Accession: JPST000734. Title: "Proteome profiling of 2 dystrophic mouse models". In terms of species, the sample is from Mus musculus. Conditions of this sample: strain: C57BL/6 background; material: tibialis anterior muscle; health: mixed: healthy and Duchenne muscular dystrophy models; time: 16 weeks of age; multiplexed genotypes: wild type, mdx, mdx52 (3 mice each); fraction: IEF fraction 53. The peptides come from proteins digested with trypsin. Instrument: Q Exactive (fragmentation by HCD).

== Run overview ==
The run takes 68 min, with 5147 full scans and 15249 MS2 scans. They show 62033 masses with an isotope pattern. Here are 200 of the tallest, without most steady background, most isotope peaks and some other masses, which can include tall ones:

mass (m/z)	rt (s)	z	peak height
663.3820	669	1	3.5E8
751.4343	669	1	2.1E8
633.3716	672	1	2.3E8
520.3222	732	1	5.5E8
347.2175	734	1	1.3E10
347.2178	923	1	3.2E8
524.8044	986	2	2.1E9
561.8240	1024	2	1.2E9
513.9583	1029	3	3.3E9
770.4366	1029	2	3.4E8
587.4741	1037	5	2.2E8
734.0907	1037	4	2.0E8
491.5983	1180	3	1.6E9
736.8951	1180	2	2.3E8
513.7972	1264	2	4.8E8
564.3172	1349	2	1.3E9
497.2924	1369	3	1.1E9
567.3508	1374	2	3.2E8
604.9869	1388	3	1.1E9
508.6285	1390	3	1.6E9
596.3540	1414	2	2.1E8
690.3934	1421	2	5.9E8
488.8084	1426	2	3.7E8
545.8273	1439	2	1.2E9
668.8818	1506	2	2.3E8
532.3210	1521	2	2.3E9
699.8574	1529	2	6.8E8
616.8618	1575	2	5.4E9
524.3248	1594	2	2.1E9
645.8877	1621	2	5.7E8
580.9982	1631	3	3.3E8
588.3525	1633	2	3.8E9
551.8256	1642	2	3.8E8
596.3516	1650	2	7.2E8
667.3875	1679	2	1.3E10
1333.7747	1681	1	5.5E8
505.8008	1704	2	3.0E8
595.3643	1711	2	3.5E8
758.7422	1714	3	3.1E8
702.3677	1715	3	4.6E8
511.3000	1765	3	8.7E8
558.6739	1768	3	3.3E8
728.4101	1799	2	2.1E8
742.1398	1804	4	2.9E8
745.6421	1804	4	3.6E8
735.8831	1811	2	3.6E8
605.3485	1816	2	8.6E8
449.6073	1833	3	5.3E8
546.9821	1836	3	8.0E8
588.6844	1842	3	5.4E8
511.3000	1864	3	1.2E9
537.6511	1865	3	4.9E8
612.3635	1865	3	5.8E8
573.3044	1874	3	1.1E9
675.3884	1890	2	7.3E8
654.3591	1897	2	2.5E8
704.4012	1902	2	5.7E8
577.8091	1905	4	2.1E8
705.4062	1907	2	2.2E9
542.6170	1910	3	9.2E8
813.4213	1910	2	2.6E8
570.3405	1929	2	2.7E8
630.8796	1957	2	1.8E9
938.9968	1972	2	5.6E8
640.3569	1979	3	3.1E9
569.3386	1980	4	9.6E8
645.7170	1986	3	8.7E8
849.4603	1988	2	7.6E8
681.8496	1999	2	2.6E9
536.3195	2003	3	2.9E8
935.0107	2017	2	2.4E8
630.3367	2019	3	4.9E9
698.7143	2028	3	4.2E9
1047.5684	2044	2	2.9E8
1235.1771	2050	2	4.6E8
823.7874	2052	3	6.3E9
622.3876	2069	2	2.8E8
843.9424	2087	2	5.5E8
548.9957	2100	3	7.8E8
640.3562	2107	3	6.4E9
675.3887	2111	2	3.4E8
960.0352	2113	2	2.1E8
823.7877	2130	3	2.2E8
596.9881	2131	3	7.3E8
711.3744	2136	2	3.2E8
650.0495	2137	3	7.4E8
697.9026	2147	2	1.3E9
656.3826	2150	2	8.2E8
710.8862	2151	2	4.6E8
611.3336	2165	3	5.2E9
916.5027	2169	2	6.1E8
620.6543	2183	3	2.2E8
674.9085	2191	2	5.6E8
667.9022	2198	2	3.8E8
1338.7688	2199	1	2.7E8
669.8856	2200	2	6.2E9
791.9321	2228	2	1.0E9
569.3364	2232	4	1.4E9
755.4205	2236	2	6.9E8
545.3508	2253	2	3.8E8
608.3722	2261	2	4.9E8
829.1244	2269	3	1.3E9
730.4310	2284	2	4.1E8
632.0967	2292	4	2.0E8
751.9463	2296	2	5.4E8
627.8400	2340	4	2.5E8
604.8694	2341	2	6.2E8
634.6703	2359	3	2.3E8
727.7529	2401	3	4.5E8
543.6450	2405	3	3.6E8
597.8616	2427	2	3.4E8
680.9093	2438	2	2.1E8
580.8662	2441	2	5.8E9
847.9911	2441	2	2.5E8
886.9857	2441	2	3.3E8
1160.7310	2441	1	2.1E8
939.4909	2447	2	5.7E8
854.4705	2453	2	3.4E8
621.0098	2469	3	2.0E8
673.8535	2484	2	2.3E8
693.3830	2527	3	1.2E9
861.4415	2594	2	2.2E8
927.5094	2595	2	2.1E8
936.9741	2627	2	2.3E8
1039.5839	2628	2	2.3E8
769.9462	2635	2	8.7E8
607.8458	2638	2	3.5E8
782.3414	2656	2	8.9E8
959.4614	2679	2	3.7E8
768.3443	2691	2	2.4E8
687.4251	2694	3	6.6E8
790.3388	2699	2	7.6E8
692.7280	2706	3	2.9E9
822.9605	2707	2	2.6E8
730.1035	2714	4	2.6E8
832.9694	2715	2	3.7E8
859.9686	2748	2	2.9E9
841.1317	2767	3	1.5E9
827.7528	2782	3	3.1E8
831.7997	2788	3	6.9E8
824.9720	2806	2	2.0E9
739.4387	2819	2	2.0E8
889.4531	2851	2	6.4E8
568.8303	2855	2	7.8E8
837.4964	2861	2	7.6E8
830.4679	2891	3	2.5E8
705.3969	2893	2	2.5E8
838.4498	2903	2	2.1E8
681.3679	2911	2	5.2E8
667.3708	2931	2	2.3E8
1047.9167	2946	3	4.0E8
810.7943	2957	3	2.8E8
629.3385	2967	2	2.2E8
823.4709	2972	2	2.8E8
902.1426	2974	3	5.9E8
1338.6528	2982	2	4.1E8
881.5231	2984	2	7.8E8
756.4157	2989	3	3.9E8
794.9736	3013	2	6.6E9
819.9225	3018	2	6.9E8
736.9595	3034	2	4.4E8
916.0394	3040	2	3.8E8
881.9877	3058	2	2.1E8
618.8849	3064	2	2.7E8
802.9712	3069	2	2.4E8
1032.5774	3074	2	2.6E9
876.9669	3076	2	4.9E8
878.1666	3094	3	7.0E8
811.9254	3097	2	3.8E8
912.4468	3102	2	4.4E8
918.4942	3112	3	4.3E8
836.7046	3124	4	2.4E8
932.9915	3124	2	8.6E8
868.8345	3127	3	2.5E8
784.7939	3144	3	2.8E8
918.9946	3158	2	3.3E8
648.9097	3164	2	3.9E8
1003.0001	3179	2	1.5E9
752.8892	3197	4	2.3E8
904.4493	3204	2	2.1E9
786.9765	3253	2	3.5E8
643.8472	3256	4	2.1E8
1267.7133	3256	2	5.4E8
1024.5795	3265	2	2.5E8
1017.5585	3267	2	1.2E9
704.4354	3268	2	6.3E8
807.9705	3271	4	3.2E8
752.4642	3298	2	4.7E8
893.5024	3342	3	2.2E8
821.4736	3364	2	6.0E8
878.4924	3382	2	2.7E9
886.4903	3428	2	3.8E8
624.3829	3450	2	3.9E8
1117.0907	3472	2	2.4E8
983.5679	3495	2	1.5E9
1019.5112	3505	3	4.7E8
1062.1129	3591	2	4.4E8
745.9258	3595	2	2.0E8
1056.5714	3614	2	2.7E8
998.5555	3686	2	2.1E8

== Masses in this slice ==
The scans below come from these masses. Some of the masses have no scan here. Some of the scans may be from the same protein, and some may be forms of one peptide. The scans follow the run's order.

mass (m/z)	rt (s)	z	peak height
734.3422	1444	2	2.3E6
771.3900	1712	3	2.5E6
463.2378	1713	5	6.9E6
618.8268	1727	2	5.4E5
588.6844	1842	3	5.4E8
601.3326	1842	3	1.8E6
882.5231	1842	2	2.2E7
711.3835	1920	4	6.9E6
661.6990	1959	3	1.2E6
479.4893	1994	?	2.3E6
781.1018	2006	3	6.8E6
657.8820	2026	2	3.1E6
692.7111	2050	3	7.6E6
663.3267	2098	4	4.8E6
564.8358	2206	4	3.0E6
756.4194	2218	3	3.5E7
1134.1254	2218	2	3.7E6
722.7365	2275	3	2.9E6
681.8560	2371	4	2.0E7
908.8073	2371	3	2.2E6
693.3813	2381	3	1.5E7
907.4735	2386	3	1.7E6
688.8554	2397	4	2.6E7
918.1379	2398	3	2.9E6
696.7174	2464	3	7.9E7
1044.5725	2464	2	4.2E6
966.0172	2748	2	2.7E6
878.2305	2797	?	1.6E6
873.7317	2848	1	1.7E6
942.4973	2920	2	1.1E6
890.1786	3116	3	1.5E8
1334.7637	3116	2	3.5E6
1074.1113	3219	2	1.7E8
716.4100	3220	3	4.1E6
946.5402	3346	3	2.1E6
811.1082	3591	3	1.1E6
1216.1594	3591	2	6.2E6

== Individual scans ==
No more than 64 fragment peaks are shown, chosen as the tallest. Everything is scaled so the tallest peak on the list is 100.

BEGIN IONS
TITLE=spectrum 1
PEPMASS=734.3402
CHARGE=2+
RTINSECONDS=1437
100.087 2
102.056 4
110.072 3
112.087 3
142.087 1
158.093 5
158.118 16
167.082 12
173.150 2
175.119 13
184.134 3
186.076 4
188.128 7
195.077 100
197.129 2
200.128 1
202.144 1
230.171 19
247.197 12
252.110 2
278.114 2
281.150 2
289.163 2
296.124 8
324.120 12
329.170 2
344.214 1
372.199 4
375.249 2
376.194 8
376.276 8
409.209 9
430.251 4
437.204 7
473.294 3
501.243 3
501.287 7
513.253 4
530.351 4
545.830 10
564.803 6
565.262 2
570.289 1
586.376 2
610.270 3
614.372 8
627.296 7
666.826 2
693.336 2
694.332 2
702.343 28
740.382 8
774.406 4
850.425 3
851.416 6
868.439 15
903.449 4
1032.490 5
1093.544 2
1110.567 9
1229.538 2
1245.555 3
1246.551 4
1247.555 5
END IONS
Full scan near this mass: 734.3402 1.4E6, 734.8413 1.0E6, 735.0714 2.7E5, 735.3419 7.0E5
Hits: {"(tmt)-E(me)GALC(cam)EENM(ox)R": "40%"}
Protein: Elongation factor 2 (Eef2, P58252), if the peptide is right
Fragment assignments:
parent-CH4SO++: 702.343
cleaved tag: 230.171
y(1): 175.119
b(4): 614.372
b(3): 501.287
y(1)-NH3: 158.093
b(7): 1032.490
Imm-E: 102.056
b(2): 430.251
y(3)-CH4SO: 372.199
b(6): 903.449
b(5): 774.406
y(4)-CH4SO: 501.243
Imm-R-NH3: 112.087
a(3): 473.294
a(4): 586.376

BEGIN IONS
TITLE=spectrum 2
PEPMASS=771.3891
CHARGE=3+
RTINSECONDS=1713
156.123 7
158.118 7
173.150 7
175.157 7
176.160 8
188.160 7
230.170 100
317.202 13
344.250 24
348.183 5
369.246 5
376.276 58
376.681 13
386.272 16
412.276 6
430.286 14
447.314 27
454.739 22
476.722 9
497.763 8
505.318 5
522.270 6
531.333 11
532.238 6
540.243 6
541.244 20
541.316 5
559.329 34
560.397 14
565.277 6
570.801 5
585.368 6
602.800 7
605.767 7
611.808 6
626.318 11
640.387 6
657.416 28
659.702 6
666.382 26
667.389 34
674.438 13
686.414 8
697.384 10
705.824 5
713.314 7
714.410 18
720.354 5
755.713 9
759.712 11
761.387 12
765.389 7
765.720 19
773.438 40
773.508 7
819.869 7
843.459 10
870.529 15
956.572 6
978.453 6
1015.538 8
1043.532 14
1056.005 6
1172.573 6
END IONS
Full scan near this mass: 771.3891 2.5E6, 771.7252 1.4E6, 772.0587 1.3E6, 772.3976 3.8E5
Hits: {"(tmt)-RQAEEAEEQSNVNLAK(tmt) with a calcium ion in place of two protons (+37.947 Da) (unlocalised)": "90%"}
Protein: Myosin-4 (Myh4, Q5SX39) (or a close relative)
Fragment assignments:
cleaved tag: 230.170
y(1): 376.276
y(4)-NH3: 657.416
y(2): 447.314
parent-NH3+++: 765.720
b(4): 714.410
b(1): 386.272
y(6)-NH3: 870.529
y(3): 560.397
b(7): 1043.532
y(2)-NH3: 430.286
y(4): 674.438
y(9)-H2O++: 626.318
b(4)-NH3: 697.384
b(5): 843.459
a(4): 686.414
a(7): 1015.538
b(12)++: 819.869
parent-H2O+++: 765.389
b(10)++: 713.314
b(8)++: 605.767
y(5): 773.508
b(3): 585.368
b(7)++: 522.270
y(7)-H2O: 956.572

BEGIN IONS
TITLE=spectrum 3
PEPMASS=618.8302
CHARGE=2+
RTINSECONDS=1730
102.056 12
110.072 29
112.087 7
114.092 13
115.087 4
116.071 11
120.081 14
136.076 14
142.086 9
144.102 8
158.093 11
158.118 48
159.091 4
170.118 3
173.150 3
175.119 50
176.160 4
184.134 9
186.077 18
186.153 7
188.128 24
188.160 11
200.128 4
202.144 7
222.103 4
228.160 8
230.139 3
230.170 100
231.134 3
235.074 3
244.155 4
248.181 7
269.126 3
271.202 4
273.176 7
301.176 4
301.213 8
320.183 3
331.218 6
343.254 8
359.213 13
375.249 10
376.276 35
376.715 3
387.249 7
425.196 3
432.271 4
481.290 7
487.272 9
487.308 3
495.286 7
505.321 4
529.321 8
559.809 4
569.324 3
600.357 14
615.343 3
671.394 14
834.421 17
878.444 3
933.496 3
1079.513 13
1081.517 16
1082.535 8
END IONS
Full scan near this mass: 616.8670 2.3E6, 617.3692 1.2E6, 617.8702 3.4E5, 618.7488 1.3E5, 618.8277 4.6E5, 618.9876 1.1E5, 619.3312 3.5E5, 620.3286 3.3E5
Hits: {"(tmt)-EQLAM(diox)VER": "90%"}
Protein: Myosin-4 (Myh4, Q5SX39) (or a close relative)
Fragment assignments:
cleaved tag: 230.170
y(1): 175.119
b(5): 834.421
b(3): 600.357
b(4): 671.394
b(1): 359.213
Imm-E: 102.056
y(1)-NH3: 158.093
b(2): 487.272
Imm-R-NH3: 112.087
a(1): 331.218
y(7): 878.444
b(6): 933.496

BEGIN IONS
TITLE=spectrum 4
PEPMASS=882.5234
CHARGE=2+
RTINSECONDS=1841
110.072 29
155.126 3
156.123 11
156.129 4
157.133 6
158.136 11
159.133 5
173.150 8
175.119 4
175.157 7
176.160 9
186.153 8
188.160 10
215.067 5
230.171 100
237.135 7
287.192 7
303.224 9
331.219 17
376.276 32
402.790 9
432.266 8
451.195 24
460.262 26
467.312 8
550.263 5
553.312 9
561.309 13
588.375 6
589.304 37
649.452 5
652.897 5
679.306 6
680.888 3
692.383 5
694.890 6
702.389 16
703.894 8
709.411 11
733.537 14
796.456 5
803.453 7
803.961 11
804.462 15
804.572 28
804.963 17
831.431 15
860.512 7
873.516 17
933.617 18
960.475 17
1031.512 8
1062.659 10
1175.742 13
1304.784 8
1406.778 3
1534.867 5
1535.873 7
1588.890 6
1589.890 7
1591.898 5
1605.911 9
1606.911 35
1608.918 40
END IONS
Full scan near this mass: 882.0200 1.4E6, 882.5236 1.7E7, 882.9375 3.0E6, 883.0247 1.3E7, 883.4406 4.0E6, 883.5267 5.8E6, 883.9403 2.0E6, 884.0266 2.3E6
Hits: {"(tmt)-TEELEEAK(tmt)K(tmt)": "99%"}
Protein: Myosin-4 (Myh4, Q5SX39) (or a close relative)
Fragment assignments:
cleaved tag: 230.171
b(3): 589.304
y(1): 376.276
y(3): 804.572
b(2): 460.262
y(4): 933.617
b(6): 960.475
parent-H2O++: 873.516
b(1): 331.219
b(4): 702.389
b(5): 831.431
y(2): 733.537
y(6): 1175.742
a(3): 561.309
y(5): 1062.659
a(1): 303.224
a(2): 432.266
b(7): 1031.512
y(4)++: 467.312
y(7): 1304.784
b(8)++: 694.890
y(6)++: 588.375
y(7)++: 652.897

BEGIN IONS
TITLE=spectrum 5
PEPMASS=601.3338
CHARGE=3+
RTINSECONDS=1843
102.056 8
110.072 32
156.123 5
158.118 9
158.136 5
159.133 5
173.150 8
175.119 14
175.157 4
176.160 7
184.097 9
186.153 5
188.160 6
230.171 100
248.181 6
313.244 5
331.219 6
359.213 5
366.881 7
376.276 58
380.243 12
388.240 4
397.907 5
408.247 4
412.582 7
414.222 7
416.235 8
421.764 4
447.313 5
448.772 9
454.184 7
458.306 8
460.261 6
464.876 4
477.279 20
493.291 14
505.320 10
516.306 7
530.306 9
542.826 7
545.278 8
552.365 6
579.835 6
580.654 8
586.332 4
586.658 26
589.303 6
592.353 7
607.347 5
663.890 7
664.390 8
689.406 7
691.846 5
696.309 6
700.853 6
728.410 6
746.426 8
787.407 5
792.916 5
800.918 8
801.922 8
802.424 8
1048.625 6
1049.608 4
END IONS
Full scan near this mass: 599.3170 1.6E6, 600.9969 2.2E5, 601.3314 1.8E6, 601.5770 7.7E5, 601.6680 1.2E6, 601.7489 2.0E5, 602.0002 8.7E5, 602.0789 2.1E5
Against scan 4, the neutral mass is about 37.95 Da heavier. Recurring here: that scan's b(1), b(2), b(3) and y(1). Moved by the same mass, divided by the ion's charge: that scan's y(6)++ to 607.347.
Hits: {"(tmt)-TEELEEAK(tmt)K(tmt) + a calcium ion in place of two protons (+37.947 Da) (site open)": "90%"}
Protein: Myosin-4 (Myh4, Q5SX39) (or a close relative)
Fragment assignments:
cleaved tag: 230.171
y(1): 376.276
y(4)-H2O++: 477.279
Imm-E: 102.056
b(3): 589.303
b(2): 460.261
b(1): 331.219
y(6)++: 607.347

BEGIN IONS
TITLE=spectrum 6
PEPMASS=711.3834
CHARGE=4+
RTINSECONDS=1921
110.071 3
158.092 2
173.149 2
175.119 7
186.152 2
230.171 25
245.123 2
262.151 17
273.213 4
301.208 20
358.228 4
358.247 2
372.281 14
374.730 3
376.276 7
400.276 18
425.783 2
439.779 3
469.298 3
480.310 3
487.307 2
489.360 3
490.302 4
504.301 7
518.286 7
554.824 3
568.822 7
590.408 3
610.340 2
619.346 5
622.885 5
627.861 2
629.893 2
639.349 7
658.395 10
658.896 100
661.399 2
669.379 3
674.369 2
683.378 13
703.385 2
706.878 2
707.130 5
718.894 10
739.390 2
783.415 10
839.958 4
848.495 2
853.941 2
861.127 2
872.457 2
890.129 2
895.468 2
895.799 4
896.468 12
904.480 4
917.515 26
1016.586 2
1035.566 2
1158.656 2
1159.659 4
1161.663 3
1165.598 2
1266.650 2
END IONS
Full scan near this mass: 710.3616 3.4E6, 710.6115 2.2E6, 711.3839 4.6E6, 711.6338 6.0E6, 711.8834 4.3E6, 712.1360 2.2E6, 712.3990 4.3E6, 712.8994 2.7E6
Hits: {"(tmt)-QK(tmt)YEETQAELEASQ(deam)K(tmt)ESR": "95%"}
Protein: Myosin-4 (Myh4, Q5SX39)
Fragment assignments:
cleaved tag: 230.171
y(2): 262.151
b(7)++: 683.378
b(8)++: 718.894
b(9)++: 783.415
y(1): 175.119
b(4)++: 504.301
y(7)++: 518.286
y(9)++: 639.349
b(5)++: 568.822
b(6)++: 619.346
parent-NH3++++: 707.130
b(1): 358.228
b(11)++: 904.480
b(10)++: 839.958
b(3)++: 439.779
y(4)++: 374.730
b(17)+++: 890.129
parent-H2O++++: 706.878
b(6)-H2O++: 610.340
SQ(deam)K(tmt)E internal: 703.385
b(2)++: 358.247
y(13)++: 853.941
y(11)++: 739.390
y(7): 1035.566
y(1)-NH3: 158.092
b(16)+++: 861.127
b(11)-H2O++: 895.468
y(2)-NH3: 245.123
b(7)-H2O++: 674.369

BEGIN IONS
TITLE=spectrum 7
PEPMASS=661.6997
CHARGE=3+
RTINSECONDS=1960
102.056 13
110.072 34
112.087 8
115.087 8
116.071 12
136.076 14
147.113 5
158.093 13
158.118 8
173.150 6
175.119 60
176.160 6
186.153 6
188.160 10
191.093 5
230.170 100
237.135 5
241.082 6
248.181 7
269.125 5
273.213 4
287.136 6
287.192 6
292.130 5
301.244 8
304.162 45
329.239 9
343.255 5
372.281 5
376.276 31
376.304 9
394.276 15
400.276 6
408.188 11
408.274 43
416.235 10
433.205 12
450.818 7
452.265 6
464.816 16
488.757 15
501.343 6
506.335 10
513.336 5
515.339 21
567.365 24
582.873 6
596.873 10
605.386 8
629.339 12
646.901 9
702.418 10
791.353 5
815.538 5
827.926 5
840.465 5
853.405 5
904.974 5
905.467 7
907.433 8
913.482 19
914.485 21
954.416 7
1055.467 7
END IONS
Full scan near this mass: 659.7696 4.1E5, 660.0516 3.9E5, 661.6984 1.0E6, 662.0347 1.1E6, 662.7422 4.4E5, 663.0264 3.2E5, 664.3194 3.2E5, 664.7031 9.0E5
Hits: unknown

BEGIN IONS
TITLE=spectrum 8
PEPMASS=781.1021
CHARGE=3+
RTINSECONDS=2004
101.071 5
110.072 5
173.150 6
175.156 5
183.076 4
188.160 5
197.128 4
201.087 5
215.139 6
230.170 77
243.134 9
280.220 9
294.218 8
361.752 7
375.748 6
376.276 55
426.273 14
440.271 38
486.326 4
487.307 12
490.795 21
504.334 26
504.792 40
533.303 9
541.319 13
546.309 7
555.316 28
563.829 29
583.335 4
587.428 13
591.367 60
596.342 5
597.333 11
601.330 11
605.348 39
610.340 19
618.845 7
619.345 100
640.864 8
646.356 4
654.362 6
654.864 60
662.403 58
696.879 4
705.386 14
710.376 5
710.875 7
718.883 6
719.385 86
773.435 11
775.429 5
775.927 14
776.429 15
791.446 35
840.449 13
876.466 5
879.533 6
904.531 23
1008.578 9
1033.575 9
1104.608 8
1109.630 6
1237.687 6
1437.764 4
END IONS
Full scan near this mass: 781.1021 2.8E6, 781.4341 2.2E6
Hits: {"(tmt)-K(tmt)YEETQAELEASQK(tmt)": "99%"}
Protein: Myosin-4 (Myh4, Q5SX39)
Fragment assignments:
b(6)++: 619.345
b(8)++: 719.385
cleaved tag: 230.170
b(7)++: 654.864
y(3): 591.367
y(4): 662.403
y(1): 376.276
b(4)++: 504.792
b(3)++: 440.271
y(5): 791.446
b(5)++: 555.316
y(2): 504.334
y(6): 904.531
b(6)-H2O++: 610.340
b(9)++ isotope: 776.429
b(9)++: 775.927
b(10)++: 840.449
b(1): 587.428
y(2)-NH3: 487.307
y(5)-H2O: 773.435
b(4): 1008.578
EL internal: 243.134
y(7): 1033.575
y(8): 1104.608
b(1)++: 294.218
b(8)-NH3++: 710.875
b(5)-H2O++: 546.309
b(3): 879.533
b(5): 1109.630
EL-CO internal: 215.139
b(2)++: 375.748
b(6): 1237.687
AE internal: 201.087
parent-NH3+++: 775.429
Imm-Q: 101.071
b(8)-H2O++: 710.376
y(2)-H2O: 486.326
b(8): 1437.764
b(7)-NH3++: 646.356
AE-H2O internal: 183.076

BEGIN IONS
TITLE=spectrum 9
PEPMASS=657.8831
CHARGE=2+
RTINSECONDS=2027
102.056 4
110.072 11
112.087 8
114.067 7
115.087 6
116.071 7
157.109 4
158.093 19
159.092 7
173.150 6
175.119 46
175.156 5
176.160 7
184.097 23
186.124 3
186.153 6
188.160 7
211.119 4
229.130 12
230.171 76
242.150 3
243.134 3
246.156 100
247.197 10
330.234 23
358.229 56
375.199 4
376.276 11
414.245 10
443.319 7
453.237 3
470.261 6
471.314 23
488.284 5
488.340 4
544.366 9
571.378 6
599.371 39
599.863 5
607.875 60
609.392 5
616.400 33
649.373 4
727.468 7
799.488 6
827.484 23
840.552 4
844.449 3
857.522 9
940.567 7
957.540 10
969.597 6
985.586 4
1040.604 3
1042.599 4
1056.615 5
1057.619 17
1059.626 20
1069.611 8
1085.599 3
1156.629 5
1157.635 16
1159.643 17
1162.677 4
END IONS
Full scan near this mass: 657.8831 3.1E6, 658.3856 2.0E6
Hits: {"(tmt)-QIQK(succ)LEAR": "45%", "(tmt)-QLQK(succ)LEAR": "45%"}
I/L variants: identical fragment masses.
Protein: Myosin-4 (Myh4, Q5SX39) (or a close relative)
Fragment assignments (first sequence):
y(2): 246.156
cleaved tag: 230.171
b(1): 358.229
y(1): 175.119
b(3): 599.371
a(1): 330.234
b(4): 827.484
b(2): 471.314
y(1)-NH3: 158.093
y(2)-NH3: 229.130
b(4)++: 414.245
y(7): 957.540
b(6): 1069.611
Imm-R-NH3: 112.087
a(2): 443.319
b(5): 940.567
IQK(succ) internal: 470.261
a(3): 571.378
a(4): 799.488
y(4): 488.284
y(1)-H2O: 157.109
y(3): 375.199
Imm-E: 102.056
parent-NH3++: 649.373
LE internal: 243.134
y(6): 844.449
IQ internal: 242.150

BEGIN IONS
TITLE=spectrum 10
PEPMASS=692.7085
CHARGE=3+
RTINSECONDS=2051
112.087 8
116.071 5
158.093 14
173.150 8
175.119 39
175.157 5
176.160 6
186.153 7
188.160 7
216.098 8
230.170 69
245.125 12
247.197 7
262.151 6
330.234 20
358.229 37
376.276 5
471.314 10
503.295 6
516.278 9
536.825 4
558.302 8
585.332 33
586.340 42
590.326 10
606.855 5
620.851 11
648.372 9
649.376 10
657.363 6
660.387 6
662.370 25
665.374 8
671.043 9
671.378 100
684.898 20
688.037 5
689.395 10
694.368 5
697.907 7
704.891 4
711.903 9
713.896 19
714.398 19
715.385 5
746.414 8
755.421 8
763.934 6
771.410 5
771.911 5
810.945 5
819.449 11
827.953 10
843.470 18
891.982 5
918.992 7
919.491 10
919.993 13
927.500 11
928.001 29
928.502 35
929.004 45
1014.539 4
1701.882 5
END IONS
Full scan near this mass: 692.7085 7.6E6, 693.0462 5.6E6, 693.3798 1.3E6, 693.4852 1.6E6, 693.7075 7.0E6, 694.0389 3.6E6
Hits: {"(tmt)-QLDEK(tmt)D(-h2o)AM(ox)VSQLSR": "90%"}
Protein: Myosin-4 (Myh4, Q5SX39)
Fragment assignments:
y(6)-H2O: 671.378
cleaved tag: 230.170
b(3): 586.340
y(1): 175.119
b(1): 358.229
b(6)++: 585.332
a(1): 330.234
y(8)-CH4SO: 843.470
y(1)-NH3: 158.093
y(2)-NH3: 245.125
b(7)++: 620.851
y(5): 590.326
b(2): 471.314
y(6): 689.395
Imm-R-NH3: 112.087
SQ internal: 216.098
y(2): 262.151
y(4): 503.295
b(4): 715.385
b(11): 1701.882
b(8)++: 694.368
b(5)++: 536.825

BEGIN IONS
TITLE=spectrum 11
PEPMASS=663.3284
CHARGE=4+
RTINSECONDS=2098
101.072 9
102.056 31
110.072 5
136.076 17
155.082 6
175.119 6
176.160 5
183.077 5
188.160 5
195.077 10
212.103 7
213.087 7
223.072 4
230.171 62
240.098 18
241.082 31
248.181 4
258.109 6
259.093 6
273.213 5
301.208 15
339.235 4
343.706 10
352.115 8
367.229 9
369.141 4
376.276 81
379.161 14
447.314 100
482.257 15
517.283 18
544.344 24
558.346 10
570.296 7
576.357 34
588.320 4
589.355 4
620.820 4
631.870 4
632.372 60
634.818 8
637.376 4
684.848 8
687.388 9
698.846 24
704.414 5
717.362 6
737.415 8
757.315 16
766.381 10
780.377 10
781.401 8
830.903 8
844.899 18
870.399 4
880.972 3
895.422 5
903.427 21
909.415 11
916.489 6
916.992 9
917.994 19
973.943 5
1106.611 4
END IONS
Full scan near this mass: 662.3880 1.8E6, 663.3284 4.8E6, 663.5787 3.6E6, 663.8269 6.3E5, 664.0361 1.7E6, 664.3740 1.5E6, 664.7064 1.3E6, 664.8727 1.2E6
Hits: {"(tmt)-HDC(cam)DLLREQYEEEQEAK(tmt)": "99%"}
Protein: Myosin-4 (Myh4, Q5SX39) (or a close relative)
Fragment assignments:
y(2): 447.314
y(1): 376.276
cleaved tag: 230.171
y(3): 576.357
EE-H2O internal: 241.082
Imm-E: 102.056
b(9)++: 698.846
b(11)++: 844.899
EQ-H2O internal: 240.098
Imm-Y: 136.076
b(4): 757.315
b(2): 482.257
b(4)++: 379.161
b(12)++: 909.415
y(4)-H2O++: 343.706
b(10)++: 780.377
y(3)-H2O: 558.346
y(4)-NH3: 687.388
Imm-Q: 101.072
b(1): 367.229
b(8)++: 634.818
b(7)++: 570.296
EQ internal: 258.109
EE internal: 259.093
y(4): 704.414
Imm-H: 110.072
b(13)++: 973.943
b(5): 870.399
a(1): 339.235

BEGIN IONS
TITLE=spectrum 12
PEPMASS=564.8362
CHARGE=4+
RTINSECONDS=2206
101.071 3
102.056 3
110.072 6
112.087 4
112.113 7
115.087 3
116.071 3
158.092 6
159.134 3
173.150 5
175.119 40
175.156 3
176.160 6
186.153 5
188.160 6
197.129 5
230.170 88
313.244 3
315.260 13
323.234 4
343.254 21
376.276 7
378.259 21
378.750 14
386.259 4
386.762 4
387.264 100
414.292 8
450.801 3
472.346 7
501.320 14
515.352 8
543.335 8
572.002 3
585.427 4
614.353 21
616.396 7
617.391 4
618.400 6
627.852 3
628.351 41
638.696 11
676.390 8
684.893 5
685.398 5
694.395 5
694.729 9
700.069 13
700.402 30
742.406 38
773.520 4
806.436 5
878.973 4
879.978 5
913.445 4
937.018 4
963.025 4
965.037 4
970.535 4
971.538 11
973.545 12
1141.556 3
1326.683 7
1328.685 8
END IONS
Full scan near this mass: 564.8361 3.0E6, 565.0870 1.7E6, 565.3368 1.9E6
Hits: {"(tmt)-IAEK(tmt)D(-h2o)EEIDQLK(tmt)R": "70%", "(tmt)-IAEK(tmt)DEE(-h2o)IDQLK(tmt)R": "10%", "(tmt)-IAEK(tmt)DE(-h2o)EIDQLK(tmt)R": "10%"}
Same sequence; the site is what is uncertain.
Protein: Myosin-4 (Myh4, Q5SX39) (or a close relative)
Fragment assignments (first sequence):
y(4)++: 387.264
cleaved tag: 230.170
b(7)++: 628.351
y(1): 175.119
b(9)++: 742.406
b(1): 343.254
y(6)++: 501.320
y(4)-NH3++: 378.750
a(1): 315.260
y(12)+++: 638.696
b(3): 543.335
y(2)-NH3: 515.352
b(2): 414.292
y(1)-NH3: 158.092
b(10)++: 806.436
b(8)++ isotope: 685.398
b(8)++: 684.893
Imm-R-NH3: 112.087
y(4): 773.520
y(3)++: 323.234
b(4)++: 450.801
Imm-Q: 101.071
Imm-E: 102.056
y(10)+++: 572.002

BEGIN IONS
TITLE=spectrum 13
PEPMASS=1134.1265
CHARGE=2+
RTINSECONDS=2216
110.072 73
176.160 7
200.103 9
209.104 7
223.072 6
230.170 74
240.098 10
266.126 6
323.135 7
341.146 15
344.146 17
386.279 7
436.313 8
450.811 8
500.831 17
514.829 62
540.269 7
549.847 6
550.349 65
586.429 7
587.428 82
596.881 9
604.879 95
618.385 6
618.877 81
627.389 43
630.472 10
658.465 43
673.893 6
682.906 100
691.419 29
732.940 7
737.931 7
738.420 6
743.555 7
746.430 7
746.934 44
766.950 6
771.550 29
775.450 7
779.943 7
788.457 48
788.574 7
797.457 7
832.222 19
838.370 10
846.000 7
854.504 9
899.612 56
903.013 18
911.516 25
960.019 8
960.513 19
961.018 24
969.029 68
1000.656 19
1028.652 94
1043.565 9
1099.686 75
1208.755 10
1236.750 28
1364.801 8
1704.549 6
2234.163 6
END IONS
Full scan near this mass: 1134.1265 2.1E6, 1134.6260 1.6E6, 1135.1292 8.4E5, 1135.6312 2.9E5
Hits: {"(tmt)-K(tmt)ALQEAHQQTLDDLQA": "99%"}
Protein: Myosin-4 (Myh4, Q5SX39) (or a close relative)
Fragment assignments:
b(8)++: 682.906
b(5): 1028.652
b(1): 587.428
b(6): 1099.686
cleaved tag: 230.170
Imm-H: 110.072
b(13)++: 969.029
b(4): 899.612
b(10)-H2O++: 788.457
b(9)++: 746.934
b(2): 658.465
b(3): 771.550
b(7): 1236.750
b(12)++: 911.516
b(13)-NH3++ isotope: 961.018
b(13)-NH3++: 960.513
a(5): 1000.656
LDD internal: 344.146
a(2): 630.472
a(7): 1208.755
y(2)-H2O: 200.103
b(13)-H2O++: 960.019
b(8): 1364.801
b(10)++: 797.457
b(9)-H2O++: 737.931
a(3): 743.555
AH internal: 209.104
HQ internal: 266.126
b(9)-NH3++: 738.420

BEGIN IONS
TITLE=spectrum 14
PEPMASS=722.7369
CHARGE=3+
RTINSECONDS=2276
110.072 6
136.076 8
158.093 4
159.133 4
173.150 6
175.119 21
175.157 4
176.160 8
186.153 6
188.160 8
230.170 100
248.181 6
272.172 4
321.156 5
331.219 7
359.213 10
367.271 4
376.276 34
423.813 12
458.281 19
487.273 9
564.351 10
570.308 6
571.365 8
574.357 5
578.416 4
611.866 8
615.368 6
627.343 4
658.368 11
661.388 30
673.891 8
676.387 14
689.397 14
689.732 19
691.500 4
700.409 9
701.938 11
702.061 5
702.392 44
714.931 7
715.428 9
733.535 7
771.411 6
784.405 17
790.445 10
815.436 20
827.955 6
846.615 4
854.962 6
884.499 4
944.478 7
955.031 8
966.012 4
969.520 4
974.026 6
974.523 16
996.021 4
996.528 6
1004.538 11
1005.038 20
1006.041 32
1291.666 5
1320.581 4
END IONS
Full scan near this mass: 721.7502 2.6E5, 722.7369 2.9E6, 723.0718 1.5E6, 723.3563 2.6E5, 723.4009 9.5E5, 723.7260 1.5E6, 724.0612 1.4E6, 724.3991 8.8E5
Hits: {"(tmt)-K(succ)LEDEC(cam)SELK(tmt)K(tmt)": "90%"}
Protein: Myosin-4 (Myh4, Q5SX39) (or a close relative)
Fragment assignments:
cleaved tag: 230.170
y(1): 376.276
b(4): 815.436
b(1): 458.281
y(7)++: 676.387
y(3)++: 423.813
b(3): 700.409
y(6)++: 611.866
b(2): 571.365
y(2): 733.535
b(5): 944.478
y(10)++: 854.962
y(10)+++: 570.308
b(8): 1320.581
y(2)++: 367.271
y(3): 846.615

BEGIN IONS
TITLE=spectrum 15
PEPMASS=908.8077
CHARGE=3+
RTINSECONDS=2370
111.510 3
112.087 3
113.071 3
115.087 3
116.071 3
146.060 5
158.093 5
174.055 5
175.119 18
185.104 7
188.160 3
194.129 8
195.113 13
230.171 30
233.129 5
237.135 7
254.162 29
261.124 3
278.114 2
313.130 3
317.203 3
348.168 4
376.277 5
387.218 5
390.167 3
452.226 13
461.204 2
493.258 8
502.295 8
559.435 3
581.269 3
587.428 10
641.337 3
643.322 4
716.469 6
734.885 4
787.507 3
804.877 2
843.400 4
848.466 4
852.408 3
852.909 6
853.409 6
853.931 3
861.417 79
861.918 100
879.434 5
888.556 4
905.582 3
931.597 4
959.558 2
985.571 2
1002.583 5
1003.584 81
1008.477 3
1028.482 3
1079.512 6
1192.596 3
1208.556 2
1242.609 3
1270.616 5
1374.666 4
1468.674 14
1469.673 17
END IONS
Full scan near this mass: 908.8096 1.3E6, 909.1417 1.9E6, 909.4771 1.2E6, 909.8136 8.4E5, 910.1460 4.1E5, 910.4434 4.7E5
Hits: {"(tmt)-K(tmt)EATDPRPYEAENAIESW(kyn)R": "90%"}
Protein: F-actin-capping protein subunit alpha-2 (Capza2, P47754)
Fragment assignments:
y(14)++ isotope: 861.918
b(5): 1003.584
y(14)++: 861.417
cleaved tag: 230.171
PR internal: 254.162
y(1): 175.119
y(12) isotope: 1469.673
y(12): 1468.674
y(3): 452.226
b(1): 587.428
b(5)++: 502.295
y(14)-NH3++ isotope: 853.409
b(2): 716.469
y(9): 1079.512
y(14)-NH3++: 852.909
PY-CO internal: 233.129
y(1)-NH3: 158.093
y(7): 879.434
PRPYE internal: 643.322
y(2)-NH3: 348.168
b(4): 888.556
PY internal: 261.124
y(8): 1008.477
a(1): 559.435
Imm-R-NH3: 112.087
y(4): 581.269
b(3): 787.507
PYE internal: 390.167
y(14)-H2O++: 852.408
SW(kyn) internal: 278.114
b(5)-H2O: 985.571
y(10): 1208.556
PYEA internal: 461.204

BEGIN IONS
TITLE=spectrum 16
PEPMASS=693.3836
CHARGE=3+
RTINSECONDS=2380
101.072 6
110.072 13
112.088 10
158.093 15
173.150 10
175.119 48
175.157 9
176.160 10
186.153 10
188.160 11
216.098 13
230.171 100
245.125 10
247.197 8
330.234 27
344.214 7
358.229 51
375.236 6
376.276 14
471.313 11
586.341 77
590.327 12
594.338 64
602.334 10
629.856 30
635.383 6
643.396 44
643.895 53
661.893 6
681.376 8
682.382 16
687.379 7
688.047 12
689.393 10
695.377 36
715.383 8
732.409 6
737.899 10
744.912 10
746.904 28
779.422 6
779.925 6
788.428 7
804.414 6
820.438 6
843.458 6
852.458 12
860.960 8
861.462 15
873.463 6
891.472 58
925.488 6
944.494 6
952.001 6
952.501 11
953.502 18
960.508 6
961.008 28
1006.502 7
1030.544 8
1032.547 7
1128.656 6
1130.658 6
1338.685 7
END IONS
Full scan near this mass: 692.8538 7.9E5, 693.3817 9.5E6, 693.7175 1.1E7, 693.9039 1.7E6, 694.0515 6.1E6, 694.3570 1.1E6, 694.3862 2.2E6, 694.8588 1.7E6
Relative to scan 10, the neutral mass is about 2.03 Da heavier. Recurring here: scan 10's b(1), b(2), b(3), b(4), y(1), y(5) and y(6). Moved by the same mass, divided by the ion's charge: that scan's b(8)++ to 695.377.
Hits: {"(tmt)-QLDEK(tmt)DAMVSQLSR": "99%"}
Protein: Myosin-4 (Myh4, Q5SX39)
Fragment assignments:
cleaved tag: 230.171
b(3): 586.341
b(6)++: 594.338
y(8): 891.472
b(1): 358.229
y(1): 175.119
b(8)++: 695.377
b(7)++: 629.856
y(11)++: 746.904
a(1): 330.234
y(10)++: 682.382
y(1)-NH3: 158.093
y(13)++ isotope: 861.462
SQ internal: 216.098
y(5): 590.327
b(11)++: 852.458
b(2): 471.313
y(6): 689.393
y(11)-H2O++: 737.899
y(2)-NH3: 245.125
DEK(tmt) internal: 602.334
Imm-R-NH3: 112.088
b(9)++: 744.912
b(4): 715.383
y(13)++: 860.960
y(9): 1006.502
b(10)++: 788.428
parent-H2O+++: 687.379
y(7): 820.438
b(10)-H2O++ isotope: 779.925
b(11)-H2O++: 843.458
y(8)-H2O: 873.463
Imm-Q: 101.072
b(10)-H2O++: 779.422
y(3): 375.236
y(12)++: 804.414

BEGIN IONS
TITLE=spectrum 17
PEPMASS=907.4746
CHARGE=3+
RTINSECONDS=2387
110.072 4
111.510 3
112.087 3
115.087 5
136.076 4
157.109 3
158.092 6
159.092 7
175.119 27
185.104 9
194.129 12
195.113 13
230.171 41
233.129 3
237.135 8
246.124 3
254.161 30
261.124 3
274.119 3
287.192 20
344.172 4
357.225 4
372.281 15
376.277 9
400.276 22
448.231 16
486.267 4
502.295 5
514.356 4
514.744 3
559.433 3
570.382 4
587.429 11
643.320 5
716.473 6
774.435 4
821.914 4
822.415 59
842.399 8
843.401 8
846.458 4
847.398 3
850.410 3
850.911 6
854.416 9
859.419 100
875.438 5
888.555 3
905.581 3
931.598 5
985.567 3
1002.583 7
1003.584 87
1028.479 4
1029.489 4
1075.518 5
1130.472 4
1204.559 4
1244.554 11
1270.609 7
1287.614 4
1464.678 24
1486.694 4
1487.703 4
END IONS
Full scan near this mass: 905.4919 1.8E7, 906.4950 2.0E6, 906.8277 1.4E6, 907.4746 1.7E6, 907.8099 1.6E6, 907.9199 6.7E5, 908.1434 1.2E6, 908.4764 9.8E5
Relative to scan 15, this peptide measures about 4.00 Da lighter. Shared peaks include scan 15's b(1), b(2), b(4), b(5), b(5)++ and y(1). Shifted by that mass: that scan's y(3) to 448.231, y(7) to 875.438, y(9) to 1075.518, y(10) to 1204.559, y(12) to 1464.678.
Hits: {"(tmt)-K(tmt)EATDPRPYEAENAIESWR": "99%"}
Protein: F-actin-capping protein subunit alpha-2 (Capza2, P47754)
Fragment assignments:
y(14)++: 859.419
b(5): 1003.584
cleaved tag: 230.171
PR internal: 254.161
y(1): 175.119
y(12): 1464.678
y(3): 448.231
b(1): 587.429
Imm-W: 159.092
y(1)-NH3: 158.092
b(2): 716.473
y(14)-NH3++: 850.911
y(7): 875.438
PRPYE internal: 643.320
b(5)++: 502.295
y(9): 1075.518
Imm-Y: 136.076
y(2)-NH3: 344.172
y(10): 1204.559
PY internal: 261.124
b(4): 888.555
b(5)-H2O: 985.567
y(1)-H2O: 157.109
SW-CO internal: 246.124
a(1): 559.433
Imm-R-NH3: 112.087
y(14)-H2O++: 850.410
SW internal: 274.119
PY-CO internal: 233.129

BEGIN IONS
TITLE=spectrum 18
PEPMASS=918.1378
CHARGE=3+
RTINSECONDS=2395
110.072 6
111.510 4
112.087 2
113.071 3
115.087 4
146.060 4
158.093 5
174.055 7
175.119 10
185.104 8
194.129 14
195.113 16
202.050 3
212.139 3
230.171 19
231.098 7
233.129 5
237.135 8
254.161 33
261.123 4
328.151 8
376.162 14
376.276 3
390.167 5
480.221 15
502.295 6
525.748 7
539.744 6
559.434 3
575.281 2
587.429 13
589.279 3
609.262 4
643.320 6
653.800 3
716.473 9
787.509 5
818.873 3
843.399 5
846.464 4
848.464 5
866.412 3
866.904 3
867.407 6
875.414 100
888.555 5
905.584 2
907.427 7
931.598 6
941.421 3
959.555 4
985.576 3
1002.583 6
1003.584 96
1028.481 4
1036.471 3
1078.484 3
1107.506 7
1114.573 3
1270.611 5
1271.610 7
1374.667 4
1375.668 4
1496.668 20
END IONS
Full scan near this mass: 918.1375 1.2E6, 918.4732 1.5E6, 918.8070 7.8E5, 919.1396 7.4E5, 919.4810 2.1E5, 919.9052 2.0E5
Against scan 17, the neutral mass is about 31.99 Da heavier. Shared peaks include that scan's b(1), b(2), b(4), b(5), b(5)++ and y(1). Shifted by that mass, divided by the ion's charge: that scan's y(3) to 480.221, y(7) to 907.427, y(9) to 1107.506, y(12) to 1496.668, y(14)++ to 875.414.
Hits: {"(tmt)-K(tmt)EATDPRPYEAENAIESW(diox)R": "90%"}
Protein: F-actin-capping protein subunit alpha-2 (Capza2, P47754)
Fragment assignments:
y(14)++: 875.414
b(5): 1003.584
PR internal: 254.161
y(12): 1496.668
cleaved tag: 230.171
y(3): 480.221
y(2)-NH3: 376.162
b(1): 587.429
y(1): 175.119
b(2): 716.473
y(9): 1107.506
y(7): 907.427
y(14)-NH3++ isotope: 867.407
b(5)++: 502.295
PRPYE internal: 643.320
y(1)-NH3: 158.093
PY-CO internal: 233.129
b(4): 888.555
PYE internal: 390.167
b(3): 787.509
PY internal: 261.123
y(4): 609.262
y(14)-NH3++: 866.904
y(14)-H2O++: 866.412
b(5)-H2O: 985.576
y(8): 1036.471
a(1): 559.434
Imm-R-NH3: 112.087

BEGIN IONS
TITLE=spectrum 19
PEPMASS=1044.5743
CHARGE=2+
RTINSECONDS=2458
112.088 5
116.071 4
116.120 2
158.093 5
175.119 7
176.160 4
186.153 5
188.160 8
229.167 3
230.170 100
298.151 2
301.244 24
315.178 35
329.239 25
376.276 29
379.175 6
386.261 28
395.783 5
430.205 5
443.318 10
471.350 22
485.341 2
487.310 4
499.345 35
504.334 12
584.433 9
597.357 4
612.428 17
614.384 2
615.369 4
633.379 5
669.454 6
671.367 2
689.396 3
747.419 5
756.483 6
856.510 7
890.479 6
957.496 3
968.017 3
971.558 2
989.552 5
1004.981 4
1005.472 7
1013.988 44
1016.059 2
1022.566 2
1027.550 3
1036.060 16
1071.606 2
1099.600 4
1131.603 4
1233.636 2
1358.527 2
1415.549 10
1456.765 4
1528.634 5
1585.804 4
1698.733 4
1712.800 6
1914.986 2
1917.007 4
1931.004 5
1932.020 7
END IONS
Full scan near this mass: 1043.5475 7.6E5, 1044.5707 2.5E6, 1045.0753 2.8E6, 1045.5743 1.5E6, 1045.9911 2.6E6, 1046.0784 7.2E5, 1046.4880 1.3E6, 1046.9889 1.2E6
Hits: {"(tmt)-VRELENEVE(me)NEQK(tmt)": "90%"}
Protein: Myosin-4 (Myh4, Q5SX39)
Fragment assignments:
cleaved tag: 230.170
y(1): 376.276
b(1): 329.239
a(1): 301.244
parent-NH3++: 1036.060
y(2): 504.334
b(5): 856.510
y(5): 890.479
Imm-R-NH3: 112.088
y(6): 989.552
y(3): 633.379
y(4): 747.419
b(7): 1099.600
y(11)-H2O: 1585.804
y(2)-NH3: 487.310
b(3)-NH3: 597.357
y(3)-H2O: 615.369
b(3): 614.384
a(7): 1071.606
b(9)++: 671.367
b(2): 485.341

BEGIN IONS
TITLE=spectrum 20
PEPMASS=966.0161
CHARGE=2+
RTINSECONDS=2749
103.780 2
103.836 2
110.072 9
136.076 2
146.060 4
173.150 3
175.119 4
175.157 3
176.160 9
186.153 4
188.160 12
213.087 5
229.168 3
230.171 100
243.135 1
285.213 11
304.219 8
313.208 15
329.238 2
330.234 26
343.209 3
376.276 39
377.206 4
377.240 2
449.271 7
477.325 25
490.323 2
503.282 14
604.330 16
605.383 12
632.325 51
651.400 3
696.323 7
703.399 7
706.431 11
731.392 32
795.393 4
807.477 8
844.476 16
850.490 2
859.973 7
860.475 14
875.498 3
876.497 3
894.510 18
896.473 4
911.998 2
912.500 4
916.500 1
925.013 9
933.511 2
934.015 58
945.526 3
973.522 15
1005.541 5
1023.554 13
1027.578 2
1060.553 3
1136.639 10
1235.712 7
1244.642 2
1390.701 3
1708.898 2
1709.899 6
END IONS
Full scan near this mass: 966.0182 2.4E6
Hits: {"(tmt)-M(ox)W(kyn)EVLESTTQTK(tmt)": "90%"}
Protein: Spectrin beta chain, non-erythrocytic 1 (Sptbn1, Q62261)
Fragment assignments:
cleaved tag: 230.171
parent-CH4SO++: 934.015
b(3)-CH4SO: 632.325
y(1): 376.276
b(4)-CH4SO: 731.392
y(2): 477.325
y(6): 894.510
b(5)-CH4SO: 844.476
b(6)-CH4SO: 973.522
b(2)-CH4SO: 503.282
y(7): 1023.554
y(3): 605.383
y(4): 706.431
y(8): 1136.639
y(5): 807.477
y(9): 1235.712
b(3): 696.323
y(7)-H2O: 1005.541
b(1): 377.206
b(4): 795.393
b(10)-CH4SO: 1390.701
y(6)-H2O: 876.497
b(7)-CH4SO: 1060.553

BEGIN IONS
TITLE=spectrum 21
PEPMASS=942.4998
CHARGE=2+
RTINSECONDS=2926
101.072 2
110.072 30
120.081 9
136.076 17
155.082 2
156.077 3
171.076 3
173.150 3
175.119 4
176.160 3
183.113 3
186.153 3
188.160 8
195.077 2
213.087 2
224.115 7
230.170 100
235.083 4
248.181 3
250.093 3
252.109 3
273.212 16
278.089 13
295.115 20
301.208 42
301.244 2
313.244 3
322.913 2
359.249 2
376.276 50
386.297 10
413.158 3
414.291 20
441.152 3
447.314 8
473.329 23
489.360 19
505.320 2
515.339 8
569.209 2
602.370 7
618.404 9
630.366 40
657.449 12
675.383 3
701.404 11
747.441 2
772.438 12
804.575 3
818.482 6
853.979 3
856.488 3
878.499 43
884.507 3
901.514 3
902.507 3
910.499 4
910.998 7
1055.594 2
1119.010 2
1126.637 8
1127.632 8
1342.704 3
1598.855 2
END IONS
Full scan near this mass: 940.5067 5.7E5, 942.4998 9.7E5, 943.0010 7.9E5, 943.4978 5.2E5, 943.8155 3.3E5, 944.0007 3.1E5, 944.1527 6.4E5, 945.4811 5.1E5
Hits: {"(tmt)-AITDAAM(ox)M(ox)AEELK(tmt)": "99%"}
Protein: Myosin-4 (Myh4, Q5SX39) (or a close relative)
Fragment assignments:
cleaved tag: 230.170
y(1): 376.276
b(1): 301.208
b(4): 630.366
b(2): 414.291
y(2): 489.360
a(1): 273.212
b(6): 772.438
b(5): 701.404
a(2): 386.297
y(3): 618.404
b(3): 515.339
parent-CH4SO++ isotope: 910.998
a(4): 602.370
y(5): 818.482
parent-CH4SO++: 910.499
y(6)-CH4SO: 901.514
y(1)-NH3: 359.249
y(4): 747.441

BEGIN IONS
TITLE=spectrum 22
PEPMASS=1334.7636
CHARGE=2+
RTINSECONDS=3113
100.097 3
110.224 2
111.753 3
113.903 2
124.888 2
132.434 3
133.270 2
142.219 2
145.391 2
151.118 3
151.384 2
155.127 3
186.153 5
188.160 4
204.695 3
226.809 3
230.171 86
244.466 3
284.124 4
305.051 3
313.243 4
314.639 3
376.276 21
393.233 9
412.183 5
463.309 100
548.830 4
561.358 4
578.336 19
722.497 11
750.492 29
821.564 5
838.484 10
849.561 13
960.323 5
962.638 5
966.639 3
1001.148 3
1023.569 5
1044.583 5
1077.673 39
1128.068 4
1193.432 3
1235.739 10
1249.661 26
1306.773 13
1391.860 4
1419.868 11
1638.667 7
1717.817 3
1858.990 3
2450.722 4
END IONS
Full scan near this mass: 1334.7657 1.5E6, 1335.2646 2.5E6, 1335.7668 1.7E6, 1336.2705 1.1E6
Hits: {"(tmt)-YK(tmt)VLN(deam)ASAIPEGQFIDSK(tmt)": "99%"}
Protein: Myosin-4 (Myh4, Q5SX39) (or a close relative)
Fragment assignments:
y(2): 463.309
cleaved tag: 230.171
b(5): 1077.673
b(2): 750.492
y(9): 1249.661
y(1): 376.276
y(3): 578.336
b(8): 1306.773
b(3): 849.561
a(2): 722.497
b(9): 1419.868
b(7): 1235.739
y(5): 838.484
b(1): 393.233
a(3): 821.564
y(7): 1023.569
PEGQ internal: 412.183
b(4): 962.638
PEG internal: 284.124
a(9): 1391.860

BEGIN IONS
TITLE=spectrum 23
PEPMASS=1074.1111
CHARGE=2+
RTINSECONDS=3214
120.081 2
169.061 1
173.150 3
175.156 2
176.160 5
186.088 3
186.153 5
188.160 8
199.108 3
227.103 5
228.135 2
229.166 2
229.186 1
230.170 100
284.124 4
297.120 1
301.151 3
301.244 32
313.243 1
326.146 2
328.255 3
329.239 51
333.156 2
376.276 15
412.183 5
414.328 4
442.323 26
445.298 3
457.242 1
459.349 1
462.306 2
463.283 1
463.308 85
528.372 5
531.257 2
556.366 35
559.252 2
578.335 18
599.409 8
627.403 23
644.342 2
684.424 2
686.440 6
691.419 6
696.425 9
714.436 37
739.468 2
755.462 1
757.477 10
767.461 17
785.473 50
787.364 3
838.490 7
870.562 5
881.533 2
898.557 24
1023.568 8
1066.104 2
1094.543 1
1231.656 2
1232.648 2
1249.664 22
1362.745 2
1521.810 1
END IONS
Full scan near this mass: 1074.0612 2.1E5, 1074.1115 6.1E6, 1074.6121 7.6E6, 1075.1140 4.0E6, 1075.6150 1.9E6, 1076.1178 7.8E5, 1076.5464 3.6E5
Compared with scan 22, this peptide measures about 521.30 Da lighter. The peaks in common include that scan's y(1), y(2), y(3), y(5), y(7) and y(9). Shifted by that mass: that scan's b(5) to 556.366 (b(3) here), b(7) to 714.436 (b(5) here), b(8) to 785.473 (b(6) here), b(9) to 898.557 (b(7) here).
Hits: {"(tmt)-VLNASAIPEGQFIDSK(tmt)": "99%"}
Protein: Myosin-4 (Myh4, Q5SX39) (or a close relative)
Fragment assignments:
cleaved tag: 230.170
y(2): 463.308
b(1): 329.239
b(6): 785.473
b(5): 714.436
b(3): 556.366
a(1): 301.244
b(2): 442.323
b(7): 898.557
b(4): 627.403
y(9): 1249.664
y(3): 578.335
b(6)-H2O: 767.461
y(1): 376.276
a(6): 757.477
b(5)-H2O: 696.425
a(4): 599.409
y(7): 1023.568
y(5): 838.490
y(4): 691.419
a(5): 686.440
a(7): 870.562
a(3): 528.372
PE internal: 227.103
PEGQ internal: 412.183
PEG internal: 284.124
a(2): 414.328
NA internal: 186.088
y(2)-H2O: 445.298
PE-CO internal: 199.108
PEGQF internal: 559.252
y(9)-NH3: 1232.648
y(10): 1362.745
y(9)-H2O: 1231.656
b(7)-NH3: 881.533
Imm-F: 120.081
LN internal: 228.135
GQF internal: 333.156

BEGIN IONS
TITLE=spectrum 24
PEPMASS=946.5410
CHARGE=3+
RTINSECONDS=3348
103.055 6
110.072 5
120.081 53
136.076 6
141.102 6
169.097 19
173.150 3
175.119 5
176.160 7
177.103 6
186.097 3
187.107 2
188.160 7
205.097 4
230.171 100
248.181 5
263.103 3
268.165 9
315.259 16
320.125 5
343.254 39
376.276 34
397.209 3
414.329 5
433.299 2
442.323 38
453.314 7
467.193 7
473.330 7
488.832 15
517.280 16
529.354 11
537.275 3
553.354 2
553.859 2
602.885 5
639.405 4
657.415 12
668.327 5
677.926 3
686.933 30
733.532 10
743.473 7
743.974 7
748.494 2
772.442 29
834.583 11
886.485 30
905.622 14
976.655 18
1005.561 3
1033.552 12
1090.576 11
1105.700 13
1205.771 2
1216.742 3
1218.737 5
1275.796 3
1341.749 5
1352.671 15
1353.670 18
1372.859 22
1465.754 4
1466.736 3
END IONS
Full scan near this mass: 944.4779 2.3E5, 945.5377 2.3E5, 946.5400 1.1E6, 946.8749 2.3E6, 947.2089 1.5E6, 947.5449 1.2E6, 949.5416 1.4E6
Hits: {"(tmt)-LVSQDNFGFDLPAVEAATK(tmt)K(tmt)": "99%"}
Protein: Spectrin beta chain, non-erythrocytic 1 (Sptbn1, Q62261)
Fragment assignments:
cleaved tag: 230.171
Imm-F: 120.081
b(1): 343.254
b(2): 442.323
y(1): 376.276
b(6): 886.485
y(9)++: 686.933
b(5): 772.442
y(9): 1372.859
PA internal: 169.097
y(5): 976.655
b(10) isotope: 1353.670
a(1): 315.259
b(10): 1352.671
y(5)++: 488.832
y(4): 905.622
y(6): 1105.700
b(7): 1033.552
b(4): 657.415
b(3): 529.354
y(3): 834.583
b(8): 1090.576
y(2): 733.532
PAV internal: 268.165
y(10)++ isotope: 743.974
FGFD internal: 467.193
y(10)++: 743.473
y(4)++: 453.314
PA-CO internal: 141.102
FG-CO internal: 177.103
GFD internal: 320.125
y(7)++: 602.885
a(2): 414.329
b(4)-H2O: 639.405
FG internal: 205.097
b(11): 1465.754
y(8): 1275.796
y(9)-H2O++: 677.926
FD internal: 263.103
a(7): 1005.561
DLPA internal: 397.209
VS internal: 187.107
y(6)++ isotope: 553.859
y(6)++: 553.354

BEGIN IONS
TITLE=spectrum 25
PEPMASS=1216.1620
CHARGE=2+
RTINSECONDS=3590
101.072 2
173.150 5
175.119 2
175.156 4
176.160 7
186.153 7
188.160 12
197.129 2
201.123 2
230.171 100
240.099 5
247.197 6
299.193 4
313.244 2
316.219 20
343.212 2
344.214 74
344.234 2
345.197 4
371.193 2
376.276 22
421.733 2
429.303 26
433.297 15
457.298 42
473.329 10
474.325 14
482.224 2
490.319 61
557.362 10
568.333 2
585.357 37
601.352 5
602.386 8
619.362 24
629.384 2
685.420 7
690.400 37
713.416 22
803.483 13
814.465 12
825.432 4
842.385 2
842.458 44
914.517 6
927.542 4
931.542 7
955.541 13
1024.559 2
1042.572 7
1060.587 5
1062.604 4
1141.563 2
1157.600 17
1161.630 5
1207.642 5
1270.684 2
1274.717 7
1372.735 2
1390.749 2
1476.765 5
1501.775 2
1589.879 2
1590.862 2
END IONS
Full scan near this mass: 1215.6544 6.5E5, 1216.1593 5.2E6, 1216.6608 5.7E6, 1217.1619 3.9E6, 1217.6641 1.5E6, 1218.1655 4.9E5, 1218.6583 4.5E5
Hits: {"(tmt)-NLQQEISDLTEQIAEGGK(tmt)": "99%"}
Protein: Myosin-4 (Myh4, Q5SX39) (or a close relative)
Fragment assignments:
cleaved tag: 230.171
b(1): 344.214
y(3): 490.319
b(5): 842.458
b(2): 457.298
b(3): 585.357
y(5): 690.400
a(2): 429.303
y(4): 619.362
b(4): 713.416
y(1): 376.276
a(1): 316.219
b(8): 1157.600
y(2): 433.297
b(6): 955.541
y(6): 803.483
a(5): 814.465
a(3): 557.362
y(7): 931.542
b(7): 1042.572
y(10): 1274.717
a(4): 685.420
y(7)-NH3: 914.517
y(8): 1060.587
y(9): 1161.630
y(4)-H2O: 601.352
y(12): 1476.765
parent-NH3++: 1207.642
b(5)-NH3: 825.432
a(6): 927.542
QEI internal: 371.193
b(3)-NH3: 568.333
b(9): 1270.684
Imm-Q: 101.072
b(7)-H2O: 1024.559
IS internal: 201.123

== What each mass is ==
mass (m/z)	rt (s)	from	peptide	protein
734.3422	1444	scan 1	(tmt)-E(me)GALC(cam)EENM(ox)R (only a guess)	Eef2, if the peptide is right
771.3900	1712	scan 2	(tmt)-RQAEEAEEQSNVNLAK(tmt) with a calcium ion in place of two protons (+37.947 Da) (unlocalised)	Myh4 (or a close relative)
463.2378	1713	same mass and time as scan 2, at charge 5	(tmt)-RQAEEAEEQSNVNLAK(tmt) and a calcium ion in place of two protons (+37.947 Da), position not fixed by the fragments	Myh4 (or a close relative)
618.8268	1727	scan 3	(tmt)-EQLAM(diox)VER	Myh4 (or a close relative)
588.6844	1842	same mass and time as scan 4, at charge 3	(tmt)-TEELEEAK(tmt)K(tmt)	Myh4 (or a close relative)
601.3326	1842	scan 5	(tmt)-TEELEEAK(tmt)K(tmt) with a calcium ion in place of two protons (+37.947 Da); the site is not settled	Myh4 (or a close relative)
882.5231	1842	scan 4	(tmt)-TEELEEAK(tmt)K(tmt)	Myh4 (or a close relative)
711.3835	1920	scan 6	(tmt)-QK(tmt)YEETQAELEASQ(deam)K(tmt)ESR	Myh4
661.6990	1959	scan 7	unknown	-
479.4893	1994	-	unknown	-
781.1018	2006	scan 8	(tmt)-K(tmt)YEETQAELEASQK(tmt)	Myh4
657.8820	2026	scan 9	(tmt)-QIQK(succ)LEAR (I or L uncertain)	Myh4 (or a close relative)
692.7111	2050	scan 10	(tmt)-QLDEK(tmt)D(-h2o)AM(ox)VSQLSR	Myh4
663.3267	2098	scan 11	(tmt)-HDC(cam)DLLREQYEEEQEAK(tmt)	Myh4 (or a close relative)
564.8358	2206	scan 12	(tmt)-IAEK(tmt)D(-h2o)EEIDQLK(tmt)R (site uncertain)	Myh4 (or a close relative)
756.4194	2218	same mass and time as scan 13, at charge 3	(tmt)-K(tmt)ALQEAHQQTLDDLQA	Myh4 (or a close relative)
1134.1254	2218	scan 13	(tmt)-K(tmt)ALQEAHQQTLDDLQA	Myh4 (or a close relative)
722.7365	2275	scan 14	(tmt)-K(succ)LEDEC(cam)SELK(tmt)K(tmt)	Myh4 (or a close relative)
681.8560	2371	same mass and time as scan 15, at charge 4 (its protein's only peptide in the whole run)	(tmt)-K(tmt)EATDPRPYEAENAIESW(kyn)R	Capza2 (rests on one peptide)
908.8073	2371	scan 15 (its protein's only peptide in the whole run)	(tmt)-K(tmt)EATDPRPYEAENAIESW(kyn)R	Capza2 (rests on one peptide)
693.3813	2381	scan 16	(tmt)-QLDEK(tmt)DAMVSQLSR	Myh4
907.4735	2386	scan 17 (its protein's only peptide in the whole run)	(tmt)-K(tmt)EATDPRPYEAENAIESWR	Capza2 (rests on one peptide)
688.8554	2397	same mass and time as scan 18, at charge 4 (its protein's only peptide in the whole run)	(tmt)-K(tmt)EATDPRPYEAENAIESW(diox)R	Capza2 (rests on one peptide)
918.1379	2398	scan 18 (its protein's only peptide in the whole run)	(tmt)-K(tmt)EATDPRPYEAENAIESW(diox)R	Capza2 (rests on one peptide)
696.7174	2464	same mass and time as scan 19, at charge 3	(tmt)-VRELENEVE(me)NEQK(tmt)	Myh4
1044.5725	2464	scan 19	(tmt)-VRELENEVE(me)NEQK(tmt)	Myh4
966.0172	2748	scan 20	(tmt)-M(ox)W(kyn)EVLESTTQTK(tmt)	Sptbn1
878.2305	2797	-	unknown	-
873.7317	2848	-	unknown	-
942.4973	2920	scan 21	(tmt)-AITDAAM(ox)M(ox)AEELK(tmt)	Myh4 (or a close relative)
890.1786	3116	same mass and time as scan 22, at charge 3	(tmt)-YK(tmt)VLN(deam)ASAIPEGQFIDSK(tmt)	Myh4 (or a close relative)
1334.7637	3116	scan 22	(tmt)-YK(tmt)VLN(deam)ASAIPEGQFIDSK(tmt)	Myh4 (or a close relative)
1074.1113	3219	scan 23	(tmt)-VLNASAIPEGQFIDSK(tmt)	Myh4 (or a close relative)
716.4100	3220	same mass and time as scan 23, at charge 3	(tmt)-VLNASAIPEGQFIDSK(tmt)	Myh4 (or a close relative)
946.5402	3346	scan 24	(tmt)-LVSQDNFGFDLPAVEAATK(tmt)K(tmt)	Sptbn1
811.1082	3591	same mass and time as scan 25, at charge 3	(tmt)-NLQQEISDLTEQIAEGGK(tmt)	Myh4 (or a close relative)
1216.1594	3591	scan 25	(tmt)-NLQQEISDLTEQIAEGGK(tmt)	Myh4 (or a close relative)

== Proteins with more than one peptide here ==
- Scans 2, 3, 4, 5, 6, 8, 9, 10, 11, 12, 13, 14, 16, 19, 21, 22, 23 and 25: 16 peptides of Myosin-4 (Myh4, Q5SX39). These scans cover residues 726-743, 946-956, 1001-1016, 1294-1307, 1342-1358, 1387-1395, 1462-1479, 1508-1525, 1580-1592, 1673-1680, 1762-1774, 1815-1835 and 1884-1899 of its 1939 residues. 12 of the peptides could also come from a close relative.
- Scans 20 and 24: 2 peptides of Spectrin beta chain, non-erythrocytic 1 (Sptbn1, Q62261). These scans cover residues 444-463 and 1361-1372 of its 2363 residues.